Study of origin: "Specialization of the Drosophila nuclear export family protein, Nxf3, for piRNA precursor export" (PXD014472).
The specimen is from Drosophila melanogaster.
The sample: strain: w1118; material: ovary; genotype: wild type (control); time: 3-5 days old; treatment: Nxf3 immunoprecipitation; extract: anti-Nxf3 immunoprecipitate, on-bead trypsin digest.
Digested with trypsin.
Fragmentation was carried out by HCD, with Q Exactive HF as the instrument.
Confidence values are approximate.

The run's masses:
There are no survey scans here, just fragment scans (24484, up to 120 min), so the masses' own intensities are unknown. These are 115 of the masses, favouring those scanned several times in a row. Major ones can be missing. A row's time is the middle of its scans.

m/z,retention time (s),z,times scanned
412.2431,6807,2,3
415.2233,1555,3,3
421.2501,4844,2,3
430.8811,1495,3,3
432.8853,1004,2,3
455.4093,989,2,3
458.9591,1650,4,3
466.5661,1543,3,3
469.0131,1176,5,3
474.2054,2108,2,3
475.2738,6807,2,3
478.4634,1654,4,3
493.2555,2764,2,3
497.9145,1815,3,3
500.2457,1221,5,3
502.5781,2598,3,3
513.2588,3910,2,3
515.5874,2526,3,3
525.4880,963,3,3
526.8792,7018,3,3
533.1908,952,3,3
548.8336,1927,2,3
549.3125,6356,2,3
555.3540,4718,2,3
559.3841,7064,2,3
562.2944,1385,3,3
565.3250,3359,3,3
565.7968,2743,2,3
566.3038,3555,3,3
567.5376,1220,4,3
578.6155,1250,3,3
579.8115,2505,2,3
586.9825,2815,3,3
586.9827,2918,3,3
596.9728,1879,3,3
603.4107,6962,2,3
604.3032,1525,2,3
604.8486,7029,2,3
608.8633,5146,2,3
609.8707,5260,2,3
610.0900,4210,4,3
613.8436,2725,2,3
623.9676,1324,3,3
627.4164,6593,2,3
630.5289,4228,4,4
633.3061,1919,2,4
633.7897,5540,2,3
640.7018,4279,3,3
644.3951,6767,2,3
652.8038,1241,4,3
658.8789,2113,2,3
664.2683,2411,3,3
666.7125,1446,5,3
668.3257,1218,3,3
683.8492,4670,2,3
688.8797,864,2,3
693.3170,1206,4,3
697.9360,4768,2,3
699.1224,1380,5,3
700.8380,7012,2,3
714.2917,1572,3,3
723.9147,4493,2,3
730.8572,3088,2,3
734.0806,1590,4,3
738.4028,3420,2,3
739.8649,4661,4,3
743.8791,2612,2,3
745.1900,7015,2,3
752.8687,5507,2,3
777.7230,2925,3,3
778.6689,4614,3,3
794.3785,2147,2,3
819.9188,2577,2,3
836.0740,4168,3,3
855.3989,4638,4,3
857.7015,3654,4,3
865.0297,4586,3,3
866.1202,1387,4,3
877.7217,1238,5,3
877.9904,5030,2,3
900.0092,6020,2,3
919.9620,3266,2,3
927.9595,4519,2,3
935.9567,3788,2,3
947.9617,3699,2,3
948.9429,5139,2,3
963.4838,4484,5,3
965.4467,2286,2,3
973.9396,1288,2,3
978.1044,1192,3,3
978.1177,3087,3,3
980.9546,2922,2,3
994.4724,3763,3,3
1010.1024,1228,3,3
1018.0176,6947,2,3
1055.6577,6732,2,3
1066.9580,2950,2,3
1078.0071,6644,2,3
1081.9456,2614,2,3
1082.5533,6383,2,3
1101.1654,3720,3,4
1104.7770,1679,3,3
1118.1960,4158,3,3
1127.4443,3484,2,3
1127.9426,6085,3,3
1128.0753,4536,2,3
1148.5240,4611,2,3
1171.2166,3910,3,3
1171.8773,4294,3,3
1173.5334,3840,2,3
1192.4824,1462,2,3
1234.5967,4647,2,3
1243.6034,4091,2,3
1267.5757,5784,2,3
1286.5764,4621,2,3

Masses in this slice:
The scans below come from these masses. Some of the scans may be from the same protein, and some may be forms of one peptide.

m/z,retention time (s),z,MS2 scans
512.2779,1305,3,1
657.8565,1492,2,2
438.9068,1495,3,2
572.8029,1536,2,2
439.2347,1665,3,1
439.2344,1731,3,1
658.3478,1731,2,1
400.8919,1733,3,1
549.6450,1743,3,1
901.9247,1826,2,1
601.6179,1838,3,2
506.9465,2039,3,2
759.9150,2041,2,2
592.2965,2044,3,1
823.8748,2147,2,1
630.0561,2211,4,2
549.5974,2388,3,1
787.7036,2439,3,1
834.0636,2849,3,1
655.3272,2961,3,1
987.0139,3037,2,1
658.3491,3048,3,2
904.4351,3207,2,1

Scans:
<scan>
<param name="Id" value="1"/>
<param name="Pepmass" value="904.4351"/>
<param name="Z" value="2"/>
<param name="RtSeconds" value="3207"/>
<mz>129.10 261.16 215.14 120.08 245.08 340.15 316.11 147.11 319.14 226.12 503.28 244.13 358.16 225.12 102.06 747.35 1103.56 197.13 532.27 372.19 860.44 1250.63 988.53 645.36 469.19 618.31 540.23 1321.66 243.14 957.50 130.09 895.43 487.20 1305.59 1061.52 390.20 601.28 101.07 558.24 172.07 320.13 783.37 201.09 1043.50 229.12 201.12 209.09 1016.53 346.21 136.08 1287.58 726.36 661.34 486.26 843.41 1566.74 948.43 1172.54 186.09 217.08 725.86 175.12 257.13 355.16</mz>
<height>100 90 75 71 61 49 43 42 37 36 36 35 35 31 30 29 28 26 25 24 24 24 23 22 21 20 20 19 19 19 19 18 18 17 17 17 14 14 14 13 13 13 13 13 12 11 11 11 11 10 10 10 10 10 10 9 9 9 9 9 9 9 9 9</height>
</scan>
Call: ELDEAFDKIEDLENK
Match confidence: 0.99
Runners-up: none found
Protein: Myosin heavy chain, non-muscle (zip, Q99323)
Assigned peaks: 147.11: y1, 261.16: y2, 390.20: y3, 503.28: y4, 618.31: y5, 747.35: y6, 860.44: y7, 988.53: y8, 1103.56: y9, 1250.63: y10, 1321.66: y11, 661.34: y11 2+, 725.86: y12 2+, 783.37: y13 2+, 243.14: b2, 358.16: b3, 487.20: b4, 558.24: b5, 948.43: b8, 1061.52: b9, 1305.59: b11, 129.10: y1-H2O, 130.09: y1-NH3, 244.13: y2-NH3, 372.19: y3-H2O, 486.26: y4-NH3, 601.28: y5-NH3, 843.41: y7-NH3, 225.12: b2-H2O, 340.15: b3-H2O, 469.19: b4-H2O, 540.23: b5-H2O, 1043.50: b9-H2O, 1172.54: b10-H2O, 1287.58: b11-H2O, 102.06: a1, 215.14: a2, 895.43: parent-H2O 2+, 201.09: EA internal, 201.12: LD-CO internal, 217.08: DE-CO internal, 229.12: LD internal, 245.08: DE internal, 316.11: DEA internal, 120.08: imm(F), 726.36: y12 2+ isotope

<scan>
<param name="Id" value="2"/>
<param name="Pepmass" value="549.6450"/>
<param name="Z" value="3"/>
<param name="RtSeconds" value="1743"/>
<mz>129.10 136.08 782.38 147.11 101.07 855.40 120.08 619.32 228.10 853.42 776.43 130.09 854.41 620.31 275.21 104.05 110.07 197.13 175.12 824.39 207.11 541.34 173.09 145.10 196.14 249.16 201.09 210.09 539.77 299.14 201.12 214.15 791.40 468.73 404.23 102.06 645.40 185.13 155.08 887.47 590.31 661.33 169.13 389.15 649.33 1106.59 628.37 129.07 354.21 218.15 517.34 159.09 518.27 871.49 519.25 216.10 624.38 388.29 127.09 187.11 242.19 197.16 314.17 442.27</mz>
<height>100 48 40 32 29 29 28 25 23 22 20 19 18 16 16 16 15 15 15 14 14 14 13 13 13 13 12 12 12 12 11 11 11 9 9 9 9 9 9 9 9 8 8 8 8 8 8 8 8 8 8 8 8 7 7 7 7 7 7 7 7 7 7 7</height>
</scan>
Call: KLAEVTTQMQEIKK
Match confidence: 0.99
Runners-up: none found
Protein: Myosin heavy chain, non-muscle (zip, Q99323)
Assigned peaks: 147.11: y1, 275.21: y2, 388.29: y3, 517.34: y4, 645.40: y5, 776.43: y6, 1106.59: y9, 242.19: b2, 442.27: b4, 541.34: b5, 871.49: b8, 129.10: y1-H2O, 130.09: y1-NH3, 628.37: y5-NH3, 887.47: y7-NH3, 624.38: b6-H2O, 314.17: LAE internal, 389.15: MQE internal, 101.07: imm(Q), 102.06: imm(E), 104.05: imm(M)

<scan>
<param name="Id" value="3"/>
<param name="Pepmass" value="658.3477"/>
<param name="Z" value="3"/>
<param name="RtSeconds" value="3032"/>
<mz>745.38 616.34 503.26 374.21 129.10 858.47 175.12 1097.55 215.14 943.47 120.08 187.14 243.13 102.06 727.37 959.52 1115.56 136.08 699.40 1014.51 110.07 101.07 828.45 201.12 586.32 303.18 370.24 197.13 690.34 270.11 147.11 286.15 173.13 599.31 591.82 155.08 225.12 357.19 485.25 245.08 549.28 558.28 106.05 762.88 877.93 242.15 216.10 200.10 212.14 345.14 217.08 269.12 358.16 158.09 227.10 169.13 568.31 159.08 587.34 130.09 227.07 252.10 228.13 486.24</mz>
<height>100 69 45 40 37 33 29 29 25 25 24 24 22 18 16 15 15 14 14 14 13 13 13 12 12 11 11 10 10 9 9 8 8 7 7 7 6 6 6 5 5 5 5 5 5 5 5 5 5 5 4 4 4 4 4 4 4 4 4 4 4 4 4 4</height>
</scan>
Call: KIQSELEDATIELEAQR
Match confidence: 0.99
Runners-up: none found
Protein: Myosin heavy chain, non-muscle (zip, Q99323)
Assigned peaks: 175.12: y1, 303.18: y2, 374.21: y3, 503.26: y4, 616.34: y5, 745.38: y6, 858.47: y7, 959.52: y8, 370.24: b3, 586.32: b5, 699.40: b6, 828.45: b7, 943.47: b8, 1014.51: b9, 1115.56: b10, 558.28: b10 2+, 158.09: y1-NH3, 286.15: y2-NH3, 357.19: y3-NH3, 485.25: y4-H2O, 486.24: y4-NH3, 599.31: y5-NH3, 727.37: y6-H2O, 568.31: b5-H2O, 1097.55: b10-H2O, 549.28: b10-H2O 2+, 187.14: TI-CO internal, 197.13: TI-H2O internal, 200.10: AQ internal, 215.14: TI internal, 216.10: QS internal, 217.08: SE internal, 225.12: EL-H2O internal, 227.07: ED-H2O internal, 242.15: IQ internal, 243.13: EL internal, 245.08: ED internal, 345.14: QSE internal, 101.07: imm(Q), 102.06: imm(E)

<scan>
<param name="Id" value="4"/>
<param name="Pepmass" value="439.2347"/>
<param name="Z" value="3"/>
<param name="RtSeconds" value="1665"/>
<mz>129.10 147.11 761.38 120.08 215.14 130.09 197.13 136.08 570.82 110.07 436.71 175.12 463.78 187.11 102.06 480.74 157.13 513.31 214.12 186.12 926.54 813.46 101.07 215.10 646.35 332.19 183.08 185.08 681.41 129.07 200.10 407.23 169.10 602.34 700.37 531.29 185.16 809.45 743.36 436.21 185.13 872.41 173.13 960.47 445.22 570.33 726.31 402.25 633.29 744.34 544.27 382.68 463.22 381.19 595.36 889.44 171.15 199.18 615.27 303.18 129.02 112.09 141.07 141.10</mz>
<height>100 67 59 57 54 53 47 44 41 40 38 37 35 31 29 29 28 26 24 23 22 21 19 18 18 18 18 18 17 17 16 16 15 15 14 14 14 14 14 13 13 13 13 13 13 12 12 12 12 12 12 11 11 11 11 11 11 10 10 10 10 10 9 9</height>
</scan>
Call: ELIAQN(deam)DRLDK
Match confidence: 0.99
Runners-up: none found
Protein: Myosin heavy chain, non-muscle (zip, Q99323)
Assigned peaks: 147.11: y1, 646.35: y5, 761.38: y6, 381.19: y6 2+, 889.44: y7, 445.22: y7 2+, 960.47: y8, 480.74: y8 2+, 129.10: y1-H2O, 130.09: y1-NH3, 513.31: y4-H2O, 872.41: y7-NH3, 436.21: y7-H2O 2+, 436.71: y7-NH3 2+, 102.06: a1, 215.14: a2, 101.07: imm(Q), 112.09: imm(R-NH3)

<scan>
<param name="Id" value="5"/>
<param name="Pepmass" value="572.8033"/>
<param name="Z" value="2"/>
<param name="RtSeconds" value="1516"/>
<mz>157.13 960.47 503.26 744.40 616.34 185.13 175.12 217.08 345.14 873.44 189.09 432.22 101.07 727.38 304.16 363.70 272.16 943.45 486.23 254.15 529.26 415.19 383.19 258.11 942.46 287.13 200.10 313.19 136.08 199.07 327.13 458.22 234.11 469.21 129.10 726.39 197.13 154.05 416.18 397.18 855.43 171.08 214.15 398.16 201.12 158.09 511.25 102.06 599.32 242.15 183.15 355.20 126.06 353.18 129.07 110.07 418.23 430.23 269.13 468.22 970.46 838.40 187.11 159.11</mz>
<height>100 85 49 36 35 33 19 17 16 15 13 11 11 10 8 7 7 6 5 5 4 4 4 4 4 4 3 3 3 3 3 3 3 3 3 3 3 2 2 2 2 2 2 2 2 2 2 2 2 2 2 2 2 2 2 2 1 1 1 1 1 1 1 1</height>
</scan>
Call: AISEQIAQER
Match confidence: 0.99
Runners-up: none found
Protein: Myosin heavy chain, non-muscle (zip, Q99323)
Assigned peaks: 175.12: y1, 304.16: y2, 432.22: y3, 503.26: y4, 616.34: y5, 744.40: y6, 873.44: y7, 960.47: y8, 185.13: b2, 272.16: b3, 529.26: b5, 158.09: y1-NH3, 287.13: y2-NH3, 415.19: y3-NH3, 486.23: y4-NH3, 599.32: y5-NH3, 726.39: y6-H2O, 727.38: y6-NH3, 363.70: y6-H2O 2+, 855.43: y7-H2O, 942.46: y8-H2O, 943.45: y8-NH3, 254.15: b3-H2O, 383.19: b4-H2O, 511.25: b5-H2O, 157.13: a2, 189.09: SE-CO internal, 199.07: SE-H2O internal, 200.10: AQ internal, 201.12: IS internal, 214.15: QI-CO internal, 217.08: SE internal, 242.15: QI internal, 258.11: EQ internal, 313.19: QIA internal, 327.13: SEQ-H2O internal, 345.14: SEQ internal, 458.22: ISEQ internal, 101.07: imm(Q), 102.06: imm(E)

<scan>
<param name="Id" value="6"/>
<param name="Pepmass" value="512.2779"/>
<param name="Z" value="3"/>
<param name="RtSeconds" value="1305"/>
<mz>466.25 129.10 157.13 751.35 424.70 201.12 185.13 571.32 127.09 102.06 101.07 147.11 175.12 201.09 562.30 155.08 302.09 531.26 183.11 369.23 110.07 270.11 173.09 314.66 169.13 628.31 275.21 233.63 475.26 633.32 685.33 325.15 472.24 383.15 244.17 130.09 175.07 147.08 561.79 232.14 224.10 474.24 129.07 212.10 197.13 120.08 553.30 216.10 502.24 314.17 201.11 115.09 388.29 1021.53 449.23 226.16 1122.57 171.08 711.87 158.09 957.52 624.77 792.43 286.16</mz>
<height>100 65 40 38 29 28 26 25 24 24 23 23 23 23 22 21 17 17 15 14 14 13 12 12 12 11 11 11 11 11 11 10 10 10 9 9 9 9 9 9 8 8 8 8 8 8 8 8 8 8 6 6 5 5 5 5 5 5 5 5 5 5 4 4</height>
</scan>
Compared with scan 2, the neutral mass is about 112.10 Da lighter. The peaks in common include that scan's y1, y2 and y3.
Call: LAEVTTQM(ox)QEIKK
Match confidence: 0.99
Runners-up: none found
Protein: Myosin heavy chain, non-muscle (zip, Q99323)
Assigned peaks: 147.11: y1, 275.21: y2, 388.29: y3, 792.43: y6, 1021.53: y8, 1122.57: y9, 561.79: y9 2+, 185.13: b2, 314.17: b3, 129.10: y1-H2O, 130.09: y1-NH3, 157.13: a2, 101.07: imm(Q), 102.06: imm(E)

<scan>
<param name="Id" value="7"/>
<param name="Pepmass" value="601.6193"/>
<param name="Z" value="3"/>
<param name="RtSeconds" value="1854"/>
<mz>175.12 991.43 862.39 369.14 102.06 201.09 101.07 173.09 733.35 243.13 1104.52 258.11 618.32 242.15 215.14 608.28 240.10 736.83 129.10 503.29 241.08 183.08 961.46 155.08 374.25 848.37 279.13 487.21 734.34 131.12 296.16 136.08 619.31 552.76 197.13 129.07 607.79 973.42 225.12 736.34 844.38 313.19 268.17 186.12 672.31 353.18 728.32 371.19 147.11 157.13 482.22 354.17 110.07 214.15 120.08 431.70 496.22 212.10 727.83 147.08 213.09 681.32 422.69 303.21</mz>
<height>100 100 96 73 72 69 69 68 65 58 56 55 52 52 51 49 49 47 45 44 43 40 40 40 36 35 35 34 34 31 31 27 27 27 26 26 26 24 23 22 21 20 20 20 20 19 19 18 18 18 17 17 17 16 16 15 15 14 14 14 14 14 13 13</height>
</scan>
Call: EALQEQLEEDDEAKR
Match confidence: 0.99
Runners-up: none found
Protein: Myosin heavy chain, non-muscle (zip, Q99323)
Assigned peaks: 175.12: y1, 303.21: y2, 374.25: y3, 503.29: y4, 618.32: y5, 733.35: y6, 862.39: y7, 431.70: y7 2+, 991.43: y8, 496.22: y8 2+, 1104.52: y9, 552.76: y9 2+, 681.32: y11 2+, 201.09: b2, 844.38: y7-H2O, 422.69: y7-H2O 2+, 973.42: y8-H2O, 487.21: y8-H2O 2+, 607.79: y10-H2O 2+, 608.28: y10-NH3 2+, 672.31: y11-H2O 2+, 736.34: y12-H2O 2+, 736.83: y12-NH3 2+, 183.08: b2-H2O, 296.16: b3-H2O, 102.06: a1, 173.09: a2, 214.15: LQ-CO internal, 215.14: LE-CO internal, 225.12: LE-H2O internal, 240.10: QE-H2O internal, 242.15: LQ internal, 243.13: LE internal, 258.11: QE internal, 313.19: ALQ internal, 353.18: LQE-H2O internal, 371.19: LQE internal, 101.07: imm(Q)

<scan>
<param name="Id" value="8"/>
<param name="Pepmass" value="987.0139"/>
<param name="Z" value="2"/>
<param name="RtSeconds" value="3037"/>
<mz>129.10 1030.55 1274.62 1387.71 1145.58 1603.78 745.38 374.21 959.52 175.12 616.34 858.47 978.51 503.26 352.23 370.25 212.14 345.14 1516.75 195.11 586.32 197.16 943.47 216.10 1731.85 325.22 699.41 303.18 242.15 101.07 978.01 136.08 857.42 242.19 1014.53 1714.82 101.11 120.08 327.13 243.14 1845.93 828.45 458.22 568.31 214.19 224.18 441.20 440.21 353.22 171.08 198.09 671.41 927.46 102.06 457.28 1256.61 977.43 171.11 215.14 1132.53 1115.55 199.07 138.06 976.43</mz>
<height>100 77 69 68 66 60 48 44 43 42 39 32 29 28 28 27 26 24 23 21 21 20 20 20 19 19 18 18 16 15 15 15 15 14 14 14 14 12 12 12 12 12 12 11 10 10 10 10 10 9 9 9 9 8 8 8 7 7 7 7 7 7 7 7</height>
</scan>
Same neutral mass as scan 3, in a different charge state and at about the same time. The peaks in common include that scan's y1, y2, y3, y4, y5, y6, y7 and y8.
Call: KIQSELEDATIELEAQR
Match confidence: 0.99
Runners-up: none found
Protein: Myosin heavy chain, non-muscle (zip, Q99323)
Assigned peaks: 175.12: y1, 303.18: y2, 374.21: y3, 503.26: y4, 616.34: y5, 745.38: y6, 858.47: y7, 959.52: y8, 1030.55: y9, 1145.58: y10, 1274.62: y11, 1387.71: y12, 1516.75: y13, 1603.78: y14, 1731.85: y15, 242.19: b2, 370.25: b3, 457.28: b4, 586.32: b5, 699.41: b6, 828.45: b7, 943.47: b8, 1115.55: b10, 1256.61: y11-H2O, 1714.82: y15-NH3, 857.42: y15-H2O 2+, 224.18: b2-H2O, 352.23: b3-H2O, 568.31: b5-H2O, 101.11: a1, 214.19: a2, 671.41: a6, 978.01: parent-H2O 2+, 198.09: QS-H2O internal, 215.14: TI internal, 216.10: QS internal, 242.15: IQ internal, 243.14: EL internal, 327.13: QSE-H2O internal, 345.14: QSE internal, 458.22: IQSE internal, 101.07: imm(Q), 102.06: imm(E), 978.51: parent-H2O 2+ isotope

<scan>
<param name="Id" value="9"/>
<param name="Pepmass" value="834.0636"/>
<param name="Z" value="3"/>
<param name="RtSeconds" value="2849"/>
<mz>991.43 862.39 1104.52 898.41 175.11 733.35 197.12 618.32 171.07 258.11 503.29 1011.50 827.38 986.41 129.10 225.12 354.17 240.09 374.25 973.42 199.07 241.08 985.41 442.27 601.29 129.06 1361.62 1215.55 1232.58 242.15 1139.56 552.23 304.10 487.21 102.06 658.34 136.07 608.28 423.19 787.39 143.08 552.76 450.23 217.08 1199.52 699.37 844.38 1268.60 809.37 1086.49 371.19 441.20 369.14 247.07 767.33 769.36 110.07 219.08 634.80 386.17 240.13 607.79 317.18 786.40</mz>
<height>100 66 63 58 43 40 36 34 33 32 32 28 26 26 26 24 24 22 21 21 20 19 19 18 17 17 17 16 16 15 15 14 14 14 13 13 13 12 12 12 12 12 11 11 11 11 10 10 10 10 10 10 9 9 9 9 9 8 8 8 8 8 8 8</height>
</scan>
Against scan 7, the neutral mass is about 697.33 Da heavier. Recurring here: that scan's y3, y4, y5, y6, y7, y8, y9 and y9 2+. Shifted by that mass: scan 7's b2 to 898.41 (b8 here).
Call: (pyro)-QIESEKEALQEQLEEDDEAKR
Match confidence: 0.99
Runners-up: none found
Protein: Myosin heavy chain, non-muscle (zip, Q99323)
Assigned peaks: 374.25: y3, 503.29: y4, 618.32: y5, 733.35: y6, 862.39: y7, 991.43: y8, 1104.52: y9, 552.76: y9 2+, 1232.58: y10, 1361.62: y11, 354.17: b3, 441.20: b4, 827.38: b7, 898.41: b8, 1011.50: b9, 1139.56: b10, 1268.60: b11, 634.80: b11 2+, 601.29: y5-NH3, 844.38: y7-H2O, 973.42: y8-H2O, 487.21: y8-H2O 2+, 1215.55: y10-NH3, 607.79: y10-H2O 2+, 608.28: y10-NH3 2+, 423.19: b4-H2O, 552.23: b5-H2O, 809.37: b7-H2O, 258.11: QE internal, 371.19: LQE internal, 386.17: QEQ internal, 442.27: KEAL internal

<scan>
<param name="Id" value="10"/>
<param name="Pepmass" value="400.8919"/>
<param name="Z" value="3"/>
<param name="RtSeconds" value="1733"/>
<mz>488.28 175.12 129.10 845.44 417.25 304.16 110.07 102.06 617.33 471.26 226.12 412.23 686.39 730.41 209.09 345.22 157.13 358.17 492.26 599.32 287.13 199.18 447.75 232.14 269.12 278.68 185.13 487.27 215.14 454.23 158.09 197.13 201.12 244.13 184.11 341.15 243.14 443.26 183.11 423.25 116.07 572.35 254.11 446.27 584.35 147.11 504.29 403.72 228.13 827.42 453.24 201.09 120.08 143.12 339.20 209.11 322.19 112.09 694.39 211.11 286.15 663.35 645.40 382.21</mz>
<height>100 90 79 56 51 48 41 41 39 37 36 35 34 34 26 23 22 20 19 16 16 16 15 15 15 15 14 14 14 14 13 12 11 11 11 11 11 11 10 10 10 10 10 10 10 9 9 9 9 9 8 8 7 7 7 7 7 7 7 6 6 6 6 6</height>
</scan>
Call: LNKDIEALER
Match confidence: 0.99
Runners-up: none found
Protein: Myosin heavy chain, non-muscle (zip, Q99323)
Assigned peaks: 175.12: y1, 304.16: y2, 417.25: y3, 488.28: y4, 617.33: y5, 730.41: y6, 845.44: y7, 487.27: y8 2+, 228.13: b2, 471.26: b4, 584.35: b5, 158.09: y1-NH3, 286.15: y2-H2O, 287.13: y2-NH3, 599.32: y5-H2O, 827.42: y7-H2O, 211.11: b2-NH3, 339.20: b3-NH3, 453.24: b4-H2O, 454.23: b4-NH3, 443.26: a4, 157.13: AL-CO internal, 185.13: AL internal, 201.09: EA internal, 215.14: IE-CO internal, 243.14: IE internal, 244.13: KD internal, 358.17: NKD internal, 102.06: imm(E), 112.09: imm(R-NH3)

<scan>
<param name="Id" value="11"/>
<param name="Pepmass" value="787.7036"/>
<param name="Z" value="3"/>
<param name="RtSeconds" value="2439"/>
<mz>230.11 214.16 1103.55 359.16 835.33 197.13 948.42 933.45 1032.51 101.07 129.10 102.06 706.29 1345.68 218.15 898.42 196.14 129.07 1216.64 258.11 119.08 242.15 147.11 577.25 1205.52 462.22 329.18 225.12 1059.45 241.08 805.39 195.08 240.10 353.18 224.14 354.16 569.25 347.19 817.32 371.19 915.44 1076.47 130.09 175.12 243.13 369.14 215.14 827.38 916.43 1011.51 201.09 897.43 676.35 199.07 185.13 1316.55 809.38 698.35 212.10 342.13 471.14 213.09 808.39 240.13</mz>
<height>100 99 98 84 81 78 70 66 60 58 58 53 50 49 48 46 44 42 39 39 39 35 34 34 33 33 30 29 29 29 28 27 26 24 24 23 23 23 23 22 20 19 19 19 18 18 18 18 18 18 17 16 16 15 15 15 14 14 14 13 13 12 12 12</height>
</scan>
Call: QIESEKEALQEQLEEDDEAK
Match confidence: 0.99
Runners-up: none found
Protein: Myosin heavy chain, non-muscle (zip, Q99323)
Assigned peaks: 147.11: y1, 218.15: y2, 347.19: y3, 462.22: y4, 577.25: y5, 706.29: y6, 835.33: y7, 948.42: y8, 1076.47: y9, 1205.52: y10, 242.15: b2, 371.19: b3, 915.44: b8, 129.10: y1-H2O, 130.09: y1-NH3, 329.18: y3-H2O, 817.32: y7-H2O, 1059.45: y9-NH3, 1316.55: y11-NH3, 224.14: b2-H2O, 225.12: b2-NH3, 353.18: b3-H2O, 354.16: b3-NH3, 569.25: b5-H2O, 827.38: b7-NH3, 897.43: b8-H2O, 898.42: b8-NH3, 101.07: a1, 214.16: a2, 185.13: AL internal, 201.09: EA internal, 215.14: IE-CO internal, 240.10: QE-H2O internal, 243.13: IE internal, 258.11: QE internal, 102.06: imm(E)
Further peaks fit a co-eluting peptide: TQEIAVQEQEIMR/2 at m/z 787.90, with 175.12: y1, 230.11: b2, 359.16: b3, 676.35: y5, 805.39: y6, 933.45: y7, 1032.51: y8, 1103.55: y9, 1216.64: y10, 1345.68: y11

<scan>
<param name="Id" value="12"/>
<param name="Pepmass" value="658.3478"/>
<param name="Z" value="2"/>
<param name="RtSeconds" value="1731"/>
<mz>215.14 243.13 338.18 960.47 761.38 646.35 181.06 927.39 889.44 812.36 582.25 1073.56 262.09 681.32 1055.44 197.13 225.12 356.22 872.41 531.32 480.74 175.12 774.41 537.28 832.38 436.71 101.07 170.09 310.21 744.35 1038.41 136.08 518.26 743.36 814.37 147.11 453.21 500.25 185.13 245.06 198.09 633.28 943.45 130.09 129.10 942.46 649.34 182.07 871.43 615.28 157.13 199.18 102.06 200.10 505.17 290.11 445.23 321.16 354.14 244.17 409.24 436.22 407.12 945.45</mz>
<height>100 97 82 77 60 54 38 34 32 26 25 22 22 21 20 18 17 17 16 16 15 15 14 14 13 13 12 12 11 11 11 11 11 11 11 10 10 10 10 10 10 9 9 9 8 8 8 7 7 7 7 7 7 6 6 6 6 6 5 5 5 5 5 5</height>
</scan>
The same neutral mass as scan 4, in a different charge state. Recurring here: that scan's y1, y5, y6, y7, y7 2+, y8 and y8 2+.
Call: ELIAQN(deam)DRLDK
Match confidence: 0.99
Runners-up: none found
Protein: Myosin heavy chain, non-muscle (zip, Q99323)
Assigned peaks: 147.11: y1, 531.32: y4, 646.35: y5, 761.38: y6, 889.44: y7, 445.23: y7 2+, 960.47: y8, 480.74: y8 2+, 1073.56: y9, 537.28: y9 2+, 243.13: b2, 356.22: b3, 129.10: y1-H2O, 130.09: y1-NH3, 744.35: y6-NH3, 871.43: y7-H2O, 872.41: y7-NH3, 436.22: y7-H2O 2+, 436.71: y7-NH3 2+, 942.46: y8-H2O, 943.45: y8-NH3, 225.12: b2-H2O, 409.24: b4-H2O, 102.06: a1, 215.14: a2, 649.34: parent-H2O 2+, 157.13: IA-CO internal, 185.13: IA internal, 200.10: AQ internal, 500.25: N(deam)DRL internal, 101.07: imm(Q)

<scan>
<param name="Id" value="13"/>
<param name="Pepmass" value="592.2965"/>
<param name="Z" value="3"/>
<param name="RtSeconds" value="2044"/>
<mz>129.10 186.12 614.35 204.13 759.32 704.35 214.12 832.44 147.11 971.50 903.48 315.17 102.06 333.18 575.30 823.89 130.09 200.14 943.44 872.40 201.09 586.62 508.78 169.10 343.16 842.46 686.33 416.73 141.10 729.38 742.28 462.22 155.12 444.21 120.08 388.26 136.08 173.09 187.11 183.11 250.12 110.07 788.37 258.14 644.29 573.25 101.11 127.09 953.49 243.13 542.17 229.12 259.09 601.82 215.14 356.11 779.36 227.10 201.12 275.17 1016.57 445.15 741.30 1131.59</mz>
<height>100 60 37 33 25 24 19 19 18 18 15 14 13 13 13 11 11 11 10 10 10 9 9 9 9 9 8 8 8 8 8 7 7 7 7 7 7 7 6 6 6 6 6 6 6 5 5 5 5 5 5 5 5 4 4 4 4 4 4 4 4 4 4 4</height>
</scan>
Call: KAEEDADLAKELEEGK
Match confidence: 0.99
Runners-up: none found
Protein: Myosin heavy chain, non-muscle (zip, Q99323)
Assigned peaks: 147.11: y1, 204.13: y2, 333.18: y3, 462.22: y4, 575.30: y5, 704.35: y6, 832.44: y7, 416.73: y7 2+, 903.48: y8, 1016.57: y9, 508.78: y9 2+, 1131.59: y10, 601.82: y11 2+, 788.37: y14 2+, 823.89: y15 2+, 200.14: b2, 573.25: b5, 644.29: b6, 759.32: b7, 872.40: b8, 943.44: b9, 129.10: y1-H2O, 130.09: y1-NH3, 186.12: y2-H2O, 187.11: y2-NH3, 315.17: y3-H2O, 444.21: y4-H2O, 686.33: y6-H2O, 779.36: y14-H2O 2+, 183.11: b2-NH3, 741.30: b7-H2O, 742.28: b7-NH3, 101.11: a1, 586.62: parent-NH3 3+, 173.09: AE-CO internal, 201.09: AE internal, 201.12: DL-CO internal, 215.14: EL-CO internal, 229.12: DL internal, 243.13: EL internal, 258.14: KE internal, 259.09: EE internal, 445.15: AEED internal, 102.06: imm(E)

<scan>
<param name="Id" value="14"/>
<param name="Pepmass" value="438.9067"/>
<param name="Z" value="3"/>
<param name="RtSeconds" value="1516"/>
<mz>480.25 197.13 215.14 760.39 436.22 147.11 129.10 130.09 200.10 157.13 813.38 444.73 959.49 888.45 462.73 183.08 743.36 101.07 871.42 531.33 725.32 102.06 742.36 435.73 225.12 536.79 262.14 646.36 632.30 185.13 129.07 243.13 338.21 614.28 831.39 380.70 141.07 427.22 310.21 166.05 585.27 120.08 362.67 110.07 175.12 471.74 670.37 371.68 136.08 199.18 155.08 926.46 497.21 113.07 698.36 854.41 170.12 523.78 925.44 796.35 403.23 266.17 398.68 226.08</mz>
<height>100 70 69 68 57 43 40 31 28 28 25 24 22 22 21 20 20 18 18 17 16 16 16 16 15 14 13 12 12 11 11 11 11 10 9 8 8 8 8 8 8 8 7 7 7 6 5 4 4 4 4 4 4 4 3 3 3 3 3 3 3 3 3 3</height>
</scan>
Against scan 12, the neutral mass is about 0.98 Da lighter. The peaks in common include that scan's b2, y1, y4 and y5. Shifted by that mass, divided by the ion's charge: scan 12's y6 to 760.39, y7 to 888.45, y7 2+ to 444.73, y8 to 959.49, y8 2+ to 480.25.
Call: ELIAQNDRLDK
Match confidence: 0.99
Runners-up: none found
Protein: Myosin heavy chain, non-muscle (zip, Q99323)
Assigned peaks: 147.11: y1, 262.14: y2, 531.33: y4, 266.17: y4 2+, 646.36: y5, 760.39: y6, 380.70: y6 2+, 888.45: y7, 444.73: y7 2+, 959.49: y8, 480.25: y8 2+, 536.79: y9 2+, 243.13: b2, 129.10: y1-H2O, 130.09: y1-NH3, 871.42: y7-NH3, 435.73: y7-H2O 2+, 436.22: y7-NH3 2+, 225.12: b2-H2O, 338.21: b3-H2O, 102.06: a1, 215.14: a2, 157.13: IA-CO internal, 185.13: IA internal, 200.10: AQ internal, 101.07: imm(Q)

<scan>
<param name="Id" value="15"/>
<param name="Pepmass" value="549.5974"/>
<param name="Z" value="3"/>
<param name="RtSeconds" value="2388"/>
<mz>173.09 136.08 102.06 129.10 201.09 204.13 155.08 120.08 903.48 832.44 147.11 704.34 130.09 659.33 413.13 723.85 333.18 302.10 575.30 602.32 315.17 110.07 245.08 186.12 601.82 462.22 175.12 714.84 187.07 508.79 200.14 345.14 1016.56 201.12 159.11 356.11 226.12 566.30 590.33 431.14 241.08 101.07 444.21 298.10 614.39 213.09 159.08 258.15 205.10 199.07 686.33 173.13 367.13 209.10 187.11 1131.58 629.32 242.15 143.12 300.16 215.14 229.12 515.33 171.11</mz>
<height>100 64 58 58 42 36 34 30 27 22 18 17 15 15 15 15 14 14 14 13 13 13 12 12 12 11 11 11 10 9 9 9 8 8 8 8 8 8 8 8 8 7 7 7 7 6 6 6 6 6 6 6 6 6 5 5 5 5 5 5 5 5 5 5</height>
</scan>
Relative to scan 13, this peptide measures about 128.10 Da lighter. Shared peaks include scan 13's y5, y6, y7, y8, y9, y9 2+, y10 and y11 2+.
Call: AEEDADLAKELEEGK
Match confidence: 0.99
Runners-up: none found
Protein: Myosin heavy chain, non-muscle (zip, Q99323)
Assigned peaks: 147.11: y1, 204.13: y2, 333.18: y3, 462.22: y4, 575.30: y5, 704.34: y6, 832.44: y7, 903.48: y8, 1016.56: y9, 508.79: y9 2+, 1131.58: y10, 566.30: y10 2+, 601.82: y11 2+, 659.33: y12 2+, 723.85: y13 2+, 201.09: b2, 129.10: y1-H2O, 130.09: y1-NH3, 186.12: y2-H2O, 187.11: y2-NH3, 315.17: y3-H2O, 444.21: y4-H2O, 686.33: y6-H2O, 714.84: y13-H2O 2+, 173.09: a2, 159.08: DA-CO internal, 187.07: DA internal, 200.14: AK internal, 201.12: DL-CO internal, 229.12: DL internal, 245.08: ED internal, 258.15: KE internal, 300.16: ADL internal, 302.10: DAD internal, 431.14: EDAD internal, 102.06: imm(E), 602.32: y11 2+ isotope

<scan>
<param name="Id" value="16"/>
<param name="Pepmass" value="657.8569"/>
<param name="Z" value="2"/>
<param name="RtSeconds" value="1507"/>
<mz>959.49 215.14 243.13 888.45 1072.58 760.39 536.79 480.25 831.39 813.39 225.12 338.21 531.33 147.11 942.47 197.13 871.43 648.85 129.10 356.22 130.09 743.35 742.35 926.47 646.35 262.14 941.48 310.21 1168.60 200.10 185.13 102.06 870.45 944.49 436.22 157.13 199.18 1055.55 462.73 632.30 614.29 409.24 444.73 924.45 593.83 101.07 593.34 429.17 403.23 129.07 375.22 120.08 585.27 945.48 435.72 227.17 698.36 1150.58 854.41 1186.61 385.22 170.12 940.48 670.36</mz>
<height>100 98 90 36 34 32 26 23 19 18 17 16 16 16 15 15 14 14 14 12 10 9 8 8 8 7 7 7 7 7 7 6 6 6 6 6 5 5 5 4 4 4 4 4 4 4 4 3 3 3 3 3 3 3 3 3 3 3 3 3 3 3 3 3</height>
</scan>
The same neutral mass as scan 14, in a different charge state and at about the same time. Shared peaks include that scan's y4, y5, y6, y7, y7 2+, y8, y8 2+ and y9 2+.
Call: ELIAQNDRLDK
Match confidence: 0.99
Runners-up: none found
Protein: Myosin heavy chain, non-muscle (zip, Q99323)
Assigned peaks: 147.11: y1, 262.14: y2, 375.22: y3, 531.33: y4, 646.35: y5, 760.39: y6, 888.45: y7, 444.73: y7 2+, 959.49: y8, 480.25: y8 2+, 1072.58: y9, 536.79: y9 2+, 243.13: b2, 356.22: b3, 940.48: b8, 1168.60: b10, 129.10: y1-H2O, 130.09: y1-NH3, 870.45: y7-H2O, 871.43: y7-NH3, 435.72: y7-H2O 2+, 436.22: y7-NH3 2+, 941.48: y8-H2O, 942.47: y8-NH3, 1055.55: y9-NH3, 225.12: b2-H2O, 338.21: b3-H2O, 409.24: b4-H2O, 1150.58: b10-H2O, 102.06: a1, 215.14: a2, 648.85: parent-H2O 2+, 157.13: IA-CO internal, 185.13: IA internal, 199.18: LI-CO internal, 200.10: AQ internal, 227.17: LI internal, 385.22: DRL internal, 429.17: AQND internal, 101.07: imm(Q)

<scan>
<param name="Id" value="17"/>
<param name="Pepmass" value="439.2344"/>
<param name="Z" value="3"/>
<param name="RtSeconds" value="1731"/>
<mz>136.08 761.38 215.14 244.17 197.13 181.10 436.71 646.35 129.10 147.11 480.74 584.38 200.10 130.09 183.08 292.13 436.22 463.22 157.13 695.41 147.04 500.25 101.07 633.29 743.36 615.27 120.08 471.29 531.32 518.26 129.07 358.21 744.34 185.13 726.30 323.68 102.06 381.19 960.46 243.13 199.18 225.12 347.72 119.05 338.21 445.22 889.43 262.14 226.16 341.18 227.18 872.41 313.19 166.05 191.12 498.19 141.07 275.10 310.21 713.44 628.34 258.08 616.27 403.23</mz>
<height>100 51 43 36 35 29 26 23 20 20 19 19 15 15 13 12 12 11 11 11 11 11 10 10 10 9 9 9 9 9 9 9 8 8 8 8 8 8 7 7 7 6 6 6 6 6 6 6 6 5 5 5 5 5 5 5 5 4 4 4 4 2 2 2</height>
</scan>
Same neutral mass as scan 12, at another charge and at about the same time. Recurring here: scan 12's b2, y1, y4, y5, y6, y7, y7 2+ and y8 2+.
Call: ELIAQN(deam)DRLDK
Match confidence: 0.99
Runners-up: none found
Protein: Myosin heavy chain, non-muscle (zip, Q99323)
Assigned peaks: 147.11: y1, 262.14: y2, 531.32: y4, 646.35: y5, 323.68: y5 2+, 761.38: y6, 381.19: y6 2+, 889.43: y7, 445.22: y7 2+, 480.74: y8 2+, 243.13: b2, 129.10: y1-H2O, 130.09: y1-NH3, 628.34: y5-H2O, 872.41: y7-NH3, 436.22: y7-H2O 2+, 436.71: y7-NH3 2+, 225.12: b2-H2O, 338.21: b3-H2O, 102.06: a1, 215.14: a2, 313.19: IAQ internal, 500.25: N(deam)DRL internal, 101.07: imm(Q)

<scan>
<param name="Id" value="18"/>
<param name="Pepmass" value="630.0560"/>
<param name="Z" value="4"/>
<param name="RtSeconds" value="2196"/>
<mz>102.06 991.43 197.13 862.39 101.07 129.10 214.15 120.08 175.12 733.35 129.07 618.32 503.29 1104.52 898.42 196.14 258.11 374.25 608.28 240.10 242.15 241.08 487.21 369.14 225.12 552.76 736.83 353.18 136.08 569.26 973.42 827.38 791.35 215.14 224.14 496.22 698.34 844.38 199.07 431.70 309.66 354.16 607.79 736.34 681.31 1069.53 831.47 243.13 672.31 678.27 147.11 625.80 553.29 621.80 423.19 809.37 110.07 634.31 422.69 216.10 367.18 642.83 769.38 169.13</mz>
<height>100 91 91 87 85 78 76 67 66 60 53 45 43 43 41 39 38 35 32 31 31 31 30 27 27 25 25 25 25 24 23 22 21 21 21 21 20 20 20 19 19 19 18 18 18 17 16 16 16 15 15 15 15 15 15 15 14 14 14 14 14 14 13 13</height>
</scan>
Compared with scan 9, the neutral mass is about 17.03 Da heavier. Recurring here: scan 9's y3, y4, y5, y6, y7, y8, y9 and y9 2+.
Call: QIESEKEALQEQLEEDDEAKR
Match confidence: 0.99
Runners-up: none found
Protein: Myosin heavy chain, non-muscle (zip, Q99323)
Assigned peaks: 175.12: y1, 374.25: y3, 503.29: y4, 618.32: y5, 309.66: y5 2+, 733.35: y6, 367.18: y6 2+, 862.39: y7, 431.70: y7 2+, 991.43: y8, 496.22: y8 2+, 1104.52: y9, 552.76: y9 2+, 681.31: y11 2+, 242.15: b2, 844.38: y7-H2O, 422.69: y7-H2O 2+, 973.42: y8-H2O, 487.21: y8-H2O 2+, 607.79: y10-H2O 2+, 608.28: y10-NH3 2+, 672.31: y11-H2O 2+, 736.34: y12-H2O 2+, 736.83: y12-NH3 2+, 224.14: b2-H2O, 225.12: b2-NH3, 353.18: b3-H2O, 354.16: b3-NH3, 569.26: b5-H2O, 698.34: b6-NH3, 827.38: b7-NH3, 898.42: b8-NH3, 634.31: b11-H2O 2+, 101.07: a1, 214.15: a2, 625.80: parent-NH3 4+, 215.14: IE-CO internal, 240.10: QE-H2O internal, 243.13: IE internal, 258.11: QE internal, 102.06: imm(E), 423.19: y7-H2O 2+ isotope

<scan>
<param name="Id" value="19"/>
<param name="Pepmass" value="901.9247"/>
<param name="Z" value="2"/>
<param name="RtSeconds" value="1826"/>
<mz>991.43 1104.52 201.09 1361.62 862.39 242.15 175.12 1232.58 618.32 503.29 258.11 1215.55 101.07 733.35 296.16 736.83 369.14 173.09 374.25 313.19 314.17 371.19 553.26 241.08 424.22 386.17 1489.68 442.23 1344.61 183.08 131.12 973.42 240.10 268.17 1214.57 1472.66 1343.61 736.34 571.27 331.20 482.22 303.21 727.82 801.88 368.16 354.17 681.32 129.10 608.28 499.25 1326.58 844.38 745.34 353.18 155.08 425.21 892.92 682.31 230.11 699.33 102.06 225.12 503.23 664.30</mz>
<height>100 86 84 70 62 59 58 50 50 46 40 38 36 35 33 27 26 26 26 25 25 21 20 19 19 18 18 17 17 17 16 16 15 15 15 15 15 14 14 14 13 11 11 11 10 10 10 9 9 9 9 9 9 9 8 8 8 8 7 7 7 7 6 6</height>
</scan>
Same neutral mass as scan 7, in a different charge state and at about the same time. The peaks in common include scan 7's y3, y4, y5, y6, y7, y8, y9 and y11 2+.
Call: EALQEQLEEDDEAKR
Match confidence: 0.99
Runners-up: none found
Protein: Myosin heavy chain, non-muscle (zip, Q99323)
Assigned peaks: 175.12: y1, 303.21: y2, 374.25: y3, 503.29: y4, 618.32: y5, 733.35: y6, 862.39: y7, 991.43: y8, 1104.52: y9, 1232.58: y10, 1361.62: y11, 681.32: y11 2+, 1489.68: y12, 745.34: y12 2+, 801.88: y13 2+, 201.09: b2, 314.17: b3, 442.23: b4, 571.27: b5, 699.33: b6, 844.38: y7-H2O, 973.42: y8-H2O, 1214.57: y10-H2O, 1215.55: y10-NH3, 608.28: y10-NH3 2+, 1343.61: y11-H2O, 1472.66: y12-NH3, 736.34: y12-H2O 2+, 736.83: y12-NH3 2+, 183.08: b2-H2O, 296.16: b3-H2O, 424.22: b4-H2O, 425.21: b4-NH3, 553.26: b5-H2O, 682.31: b6-NH3, 102.06: a1, 173.09: a2, 892.92: parent-H2O 2+, 230.11: QE-CO internal, 240.10: QE-H2O internal, 242.15: LQ internal, 258.11: QE internal, 313.19: ALQ internal, 353.18: LQE-H2O internal, 368.16: QEQ-H2O internal, 371.19: LQE internal, 386.17: QEQ internal, 499.25: LQEQ internal, 101.07: imm(Q), 1344.61: y11-H2O isotope

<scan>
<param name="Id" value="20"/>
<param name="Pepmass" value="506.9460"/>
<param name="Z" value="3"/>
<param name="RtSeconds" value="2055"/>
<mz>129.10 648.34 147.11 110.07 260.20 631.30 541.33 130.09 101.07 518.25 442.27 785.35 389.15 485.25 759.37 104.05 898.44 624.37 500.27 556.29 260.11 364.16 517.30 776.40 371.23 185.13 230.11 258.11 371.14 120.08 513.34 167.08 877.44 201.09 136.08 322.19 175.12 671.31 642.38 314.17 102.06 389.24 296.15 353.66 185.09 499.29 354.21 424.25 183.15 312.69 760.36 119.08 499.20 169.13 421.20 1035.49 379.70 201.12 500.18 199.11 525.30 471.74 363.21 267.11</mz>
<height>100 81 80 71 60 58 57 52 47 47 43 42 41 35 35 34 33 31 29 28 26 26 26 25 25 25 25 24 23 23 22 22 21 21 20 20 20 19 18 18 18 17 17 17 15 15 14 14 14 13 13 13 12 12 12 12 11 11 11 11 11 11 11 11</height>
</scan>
Relative to scan 2, the neutral mass is about 128.10 Da lighter. Recurring here: that scan's b4, b5 and y1. Moved by the same mass: that scan's y3 to 260.20 (y2 here), y4 to 389.24 (y3 here), y5 to 517.30 (y4 here), y6 to 648.34 (y5 here).
Call: KLAEVTTQMQEIK
Match confidence: 0.99
Runners-up: none found
Protein: Myosin heavy chain, non-muscle (zip, Q99323)
Assigned peaks: 147.11: y1, 260.20: y2, 389.24: y3, 517.30: y4, 648.34: y5, 776.40: y6, 877.44: y7, 442.27: b4, 541.33: b5, 642.38: b6, 129.10: y1-H2O, 130.09: y1-NH3, 371.23: y3-H2O, 499.29: y4-H2O, 500.27: y4-NH3, 759.37: y6-NH3, 379.70: y6-H2O 2+, 424.25: b4-H2O, 624.37: b6-H2O, 312.69: b6-H2O 2+, 363.21: b7-H2O 2+, 513.34: a5, 185.13: LA internal, 201.09: AE internal, 201.12: VT internal, 230.11: TQ internal, 258.11: QE internal, 260.11: QM internal, 314.17: LAE internal, 371.14: MQE-H2O internal, 389.15: MQE internal, 101.07: imm(Q), 102.06: imm(E), 104.05: imm(M)

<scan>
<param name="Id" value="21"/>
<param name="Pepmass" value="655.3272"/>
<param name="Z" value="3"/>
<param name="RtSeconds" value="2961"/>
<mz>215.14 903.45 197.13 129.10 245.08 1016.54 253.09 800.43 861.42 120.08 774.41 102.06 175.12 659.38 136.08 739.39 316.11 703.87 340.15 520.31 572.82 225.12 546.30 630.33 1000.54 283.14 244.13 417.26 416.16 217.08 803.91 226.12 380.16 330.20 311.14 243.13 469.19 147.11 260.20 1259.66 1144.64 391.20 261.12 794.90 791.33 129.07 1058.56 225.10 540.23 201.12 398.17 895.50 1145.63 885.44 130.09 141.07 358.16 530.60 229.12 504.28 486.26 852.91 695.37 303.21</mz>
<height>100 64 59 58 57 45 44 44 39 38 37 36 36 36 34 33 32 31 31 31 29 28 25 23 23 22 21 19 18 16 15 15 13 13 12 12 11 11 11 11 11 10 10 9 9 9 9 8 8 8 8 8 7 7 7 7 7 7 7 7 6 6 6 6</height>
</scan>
Against scan 1, the neutral mass is about 156.10 Da heavier. Shared peaks include scan 1's b2 and b3. Moved by the same mass: scan 1's y1 to 303.21 (y2 here), y2 to 417.26 (y3 here), y3 to 546.30 (y4 here), y4 to 659.38 (y5 here), y5 to 774.41 (y6 here).
Call: ELDEAFDKIEDLENKR
Match confidence: 0.99
Runners-up: none found
Protein: Myosin heavy chain, non-muscle (zip, Q99323)
Assigned peaks: 175.12: y1, 303.21: y2, 417.26: y3, 546.30: y4, 659.38: y5, 330.20: y5 2+, 774.41: y6, 903.45: y7, 1016.54: y8, 1144.64: y9, 572.82: y9 2+, 1259.66: y10, 630.33: y10 2+, 703.87: y11 2+, 739.39: y12 2+, 803.91: y13 2+, 861.42: y14 2+, 243.13: b2, 358.16: b3, 885.44: y7-H2O, 794.90: y13-H2O 2+, 852.91: y14-NH3 2+, 225.12: b2-H2O, 340.15: b3-H2O, 469.19: b4-H2O, 540.23: b5-H2O, 102.06: a1, 215.14: a2, 201.12: LD-CO internal, 217.08: DE-CO internal, 229.12: LD internal, 244.13: DK internal, 245.08: DE internal, 316.11: DEA internal, 391.20: FDK internal, 504.28: FDKI internal, 120.08: imm(F)

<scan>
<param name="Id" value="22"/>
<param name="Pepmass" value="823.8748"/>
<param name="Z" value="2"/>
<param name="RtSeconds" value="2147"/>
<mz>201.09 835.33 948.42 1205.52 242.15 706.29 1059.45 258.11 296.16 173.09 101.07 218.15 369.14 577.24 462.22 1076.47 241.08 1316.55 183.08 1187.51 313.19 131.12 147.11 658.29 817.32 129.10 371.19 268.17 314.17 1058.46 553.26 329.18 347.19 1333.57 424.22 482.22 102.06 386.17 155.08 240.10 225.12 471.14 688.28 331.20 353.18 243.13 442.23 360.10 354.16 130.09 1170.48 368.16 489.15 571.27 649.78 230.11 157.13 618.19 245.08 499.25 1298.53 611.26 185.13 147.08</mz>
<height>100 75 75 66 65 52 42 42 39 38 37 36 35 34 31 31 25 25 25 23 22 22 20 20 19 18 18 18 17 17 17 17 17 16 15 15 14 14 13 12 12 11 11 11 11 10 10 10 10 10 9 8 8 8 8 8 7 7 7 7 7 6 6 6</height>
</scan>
Against scan 19, the neutral mass is about 156.10 Da lighter. Shared peaks include that scan's b2, b3, b4 and b5. Moved by the same mass: that scan's y2 to 147.11 (y1 here), y3 to 218.15 (y2 here), y4 to 347.19 (y3 here), y5 to 462.22 (y4 here), y6 to 577.24 (y5 here).
Call: EALQEQLEEDDEAK
Match confidence: 0.99
Runners-up: none found
Protein: Myosin heavy chain, non-muscle (zip, Q99323)
Assigned peaks: 147.11: y1, 218.15: y2, 347.19: y3, 462.22: y4, 577.24: y5, 706.29: y6, 835.33: y7, 948.42: y8, 1076.47: y9, 1205.52: y10, 1333.57: y11, 201.09: b2, 314.17: b3, 442.23: b4, 571.27: b5, 129.10: y1-H2O, 130.09: y1-NH3, 329.18: y3-H2O, 688.28: y6-H2O, 817.32: y7-H2O, 1058.46: y9-H2O, 1059.45: y9-NH3, 1187.51: y10-H2O, 1316.55: y11-NH3, 658.29: y11-H2O 2+, 183.08: b2-H2O, 296.16: b3-H2O, 424.22: b4-H2O, 553.26: b5-H2O, 102.06: a1, 173.09: a2, 157.13: AL-CO internal, 185.13: AL internal, 225.12: LE-H2O internal, 230.11: QE-CO internal, 240.10: QE-H2O internal, 242.15: LQ internal, 243.13: LE internal, 245.08: ED internal, 258.11: QE internal, 313.19: ALQ internal, 353.18: LQE-H2O internal, 360.10: EDD internal, 368.16: QEQ-H2O internal, 371.19: LQE internal, 386.17: QEQ internal, 489.15: EEDD internal, 499.25: LQEQ internal, 101.07: imm(Q)

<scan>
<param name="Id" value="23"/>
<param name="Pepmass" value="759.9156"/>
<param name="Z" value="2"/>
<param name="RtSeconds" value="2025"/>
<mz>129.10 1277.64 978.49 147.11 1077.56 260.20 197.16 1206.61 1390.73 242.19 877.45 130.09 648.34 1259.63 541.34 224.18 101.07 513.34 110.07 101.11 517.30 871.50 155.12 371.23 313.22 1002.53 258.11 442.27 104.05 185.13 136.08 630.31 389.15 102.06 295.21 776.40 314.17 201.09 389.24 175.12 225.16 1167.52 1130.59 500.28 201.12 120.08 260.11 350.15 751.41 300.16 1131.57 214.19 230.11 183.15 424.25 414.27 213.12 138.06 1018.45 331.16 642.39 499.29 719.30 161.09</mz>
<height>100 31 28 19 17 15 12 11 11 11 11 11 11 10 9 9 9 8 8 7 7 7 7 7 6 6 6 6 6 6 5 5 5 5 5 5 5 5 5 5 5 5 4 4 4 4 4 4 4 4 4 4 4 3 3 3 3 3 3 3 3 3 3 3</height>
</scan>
Same neutral mass as scan 20, at another charge and at about the same time. The peaks in common include that scan's b5, y1, y2, y3, y4, y5, y6 and y7.
Call: KLAEVTTQMQEIK
Match confidence: 0.99
Runners-up: none found
Protein: Myosin heavy chain, non-muscle (zip, Q99323)
Assigned peaks: 147.11: y1, 260.20: y2, 389.24: y3, 517.30: y4, 648.34: y5, 776.40: y6, 877.45: y7, 978.49: y8, 1077.56: y9, 1206.61: y10, 1277.64: y11, 1390.73: y12, 242.19: b2, 313.22: b3, 442.27: b4, 541.34: b5, 871.50: b8, 1002.53: b9, 1130.59: b10, 1259.63: b11, 630.31: b11 2+, 129.10: y1-H2O, 130.09: y1-NH3, 371.23: y3-H2O, 499.29: y4-H2O, 500.28: y4-NH3, 224.18: b2-H2O, 225.16: b2-NH3, 295.21: b3-H2O, 424.25: b4-H2O, 101.11: a1, 214.19: a2, 414.27: a4, 513.34: a5, 185.13: LA internal, 201.09: AE internal, 201.12: VT internal, 230.11: TQ internal, 258.11: QE internal, 260.11: QM internal, 300.16: AEV internal, 314.17: LAE internal, 331.16: TTQ internal, 389.15: MQE internal, 101.07: imm(Q), 102.06: imm(E), 104.05: imm(M)

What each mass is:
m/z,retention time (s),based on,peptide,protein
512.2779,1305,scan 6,LAEVTTQM(ox)QEIKK,zip
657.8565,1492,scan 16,ELIAQNDRLDK,zip
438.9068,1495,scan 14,ELIAQNDRLDK,zip
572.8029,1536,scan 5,AISEQIAQER,zip
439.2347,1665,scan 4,ELIAQN(deam)DRLDK,zip
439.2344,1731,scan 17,ELIAQN(deam)DRLDK,zip
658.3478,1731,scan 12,ELIAQN(deam)DRLDK,zip
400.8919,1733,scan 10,LNKDIEALER,zip
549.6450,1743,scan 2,KLAEVTTQMQEIKK,zip
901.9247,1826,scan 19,EALQEQLEEDDEAKR,zip
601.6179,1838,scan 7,EALQEQLEEDDEAKR,zip
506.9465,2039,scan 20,KLAEVTTQMQEIK,zip
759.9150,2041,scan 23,KLAEVTTQMQEIK,zip
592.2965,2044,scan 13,KAEEDADLAKELEEGK,zip
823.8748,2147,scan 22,EALQEQLEEDDEAK,zip
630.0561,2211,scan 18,QIESEKEALQEQLEEDDEAKR,zip
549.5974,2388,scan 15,AEEDADLAKELEEGK,zip
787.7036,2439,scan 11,QIESEKEALQEQLEEDDEAK,zip
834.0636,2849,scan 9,(pyro)-QIESEKEALQEQLEEDDEAKR,zip
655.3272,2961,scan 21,ELDEAFDKIEDLENKR,zip
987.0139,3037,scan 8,KIQSELEDATIELEAQR,zip
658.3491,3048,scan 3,KIQSELEDATIELEAQR,zip
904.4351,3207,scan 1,ELDEAFDKIEDLENK,zip

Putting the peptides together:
- Scans 1, 2, 3, 4, 5, 6, 7, 8, 9, 10, 11, 12, 13, 14, 15, 16, 17, 18, 19, 20, 21, 22 and 23: 15 peptides of Myosin heavy chain, non-muscle (zip, Q99323). These scans cover residues 1424-1444, 1449-1478, 1481-1490, 1494-1504, 1508-1524, 1546-1555 and 1575-1590 of its 2057 residues.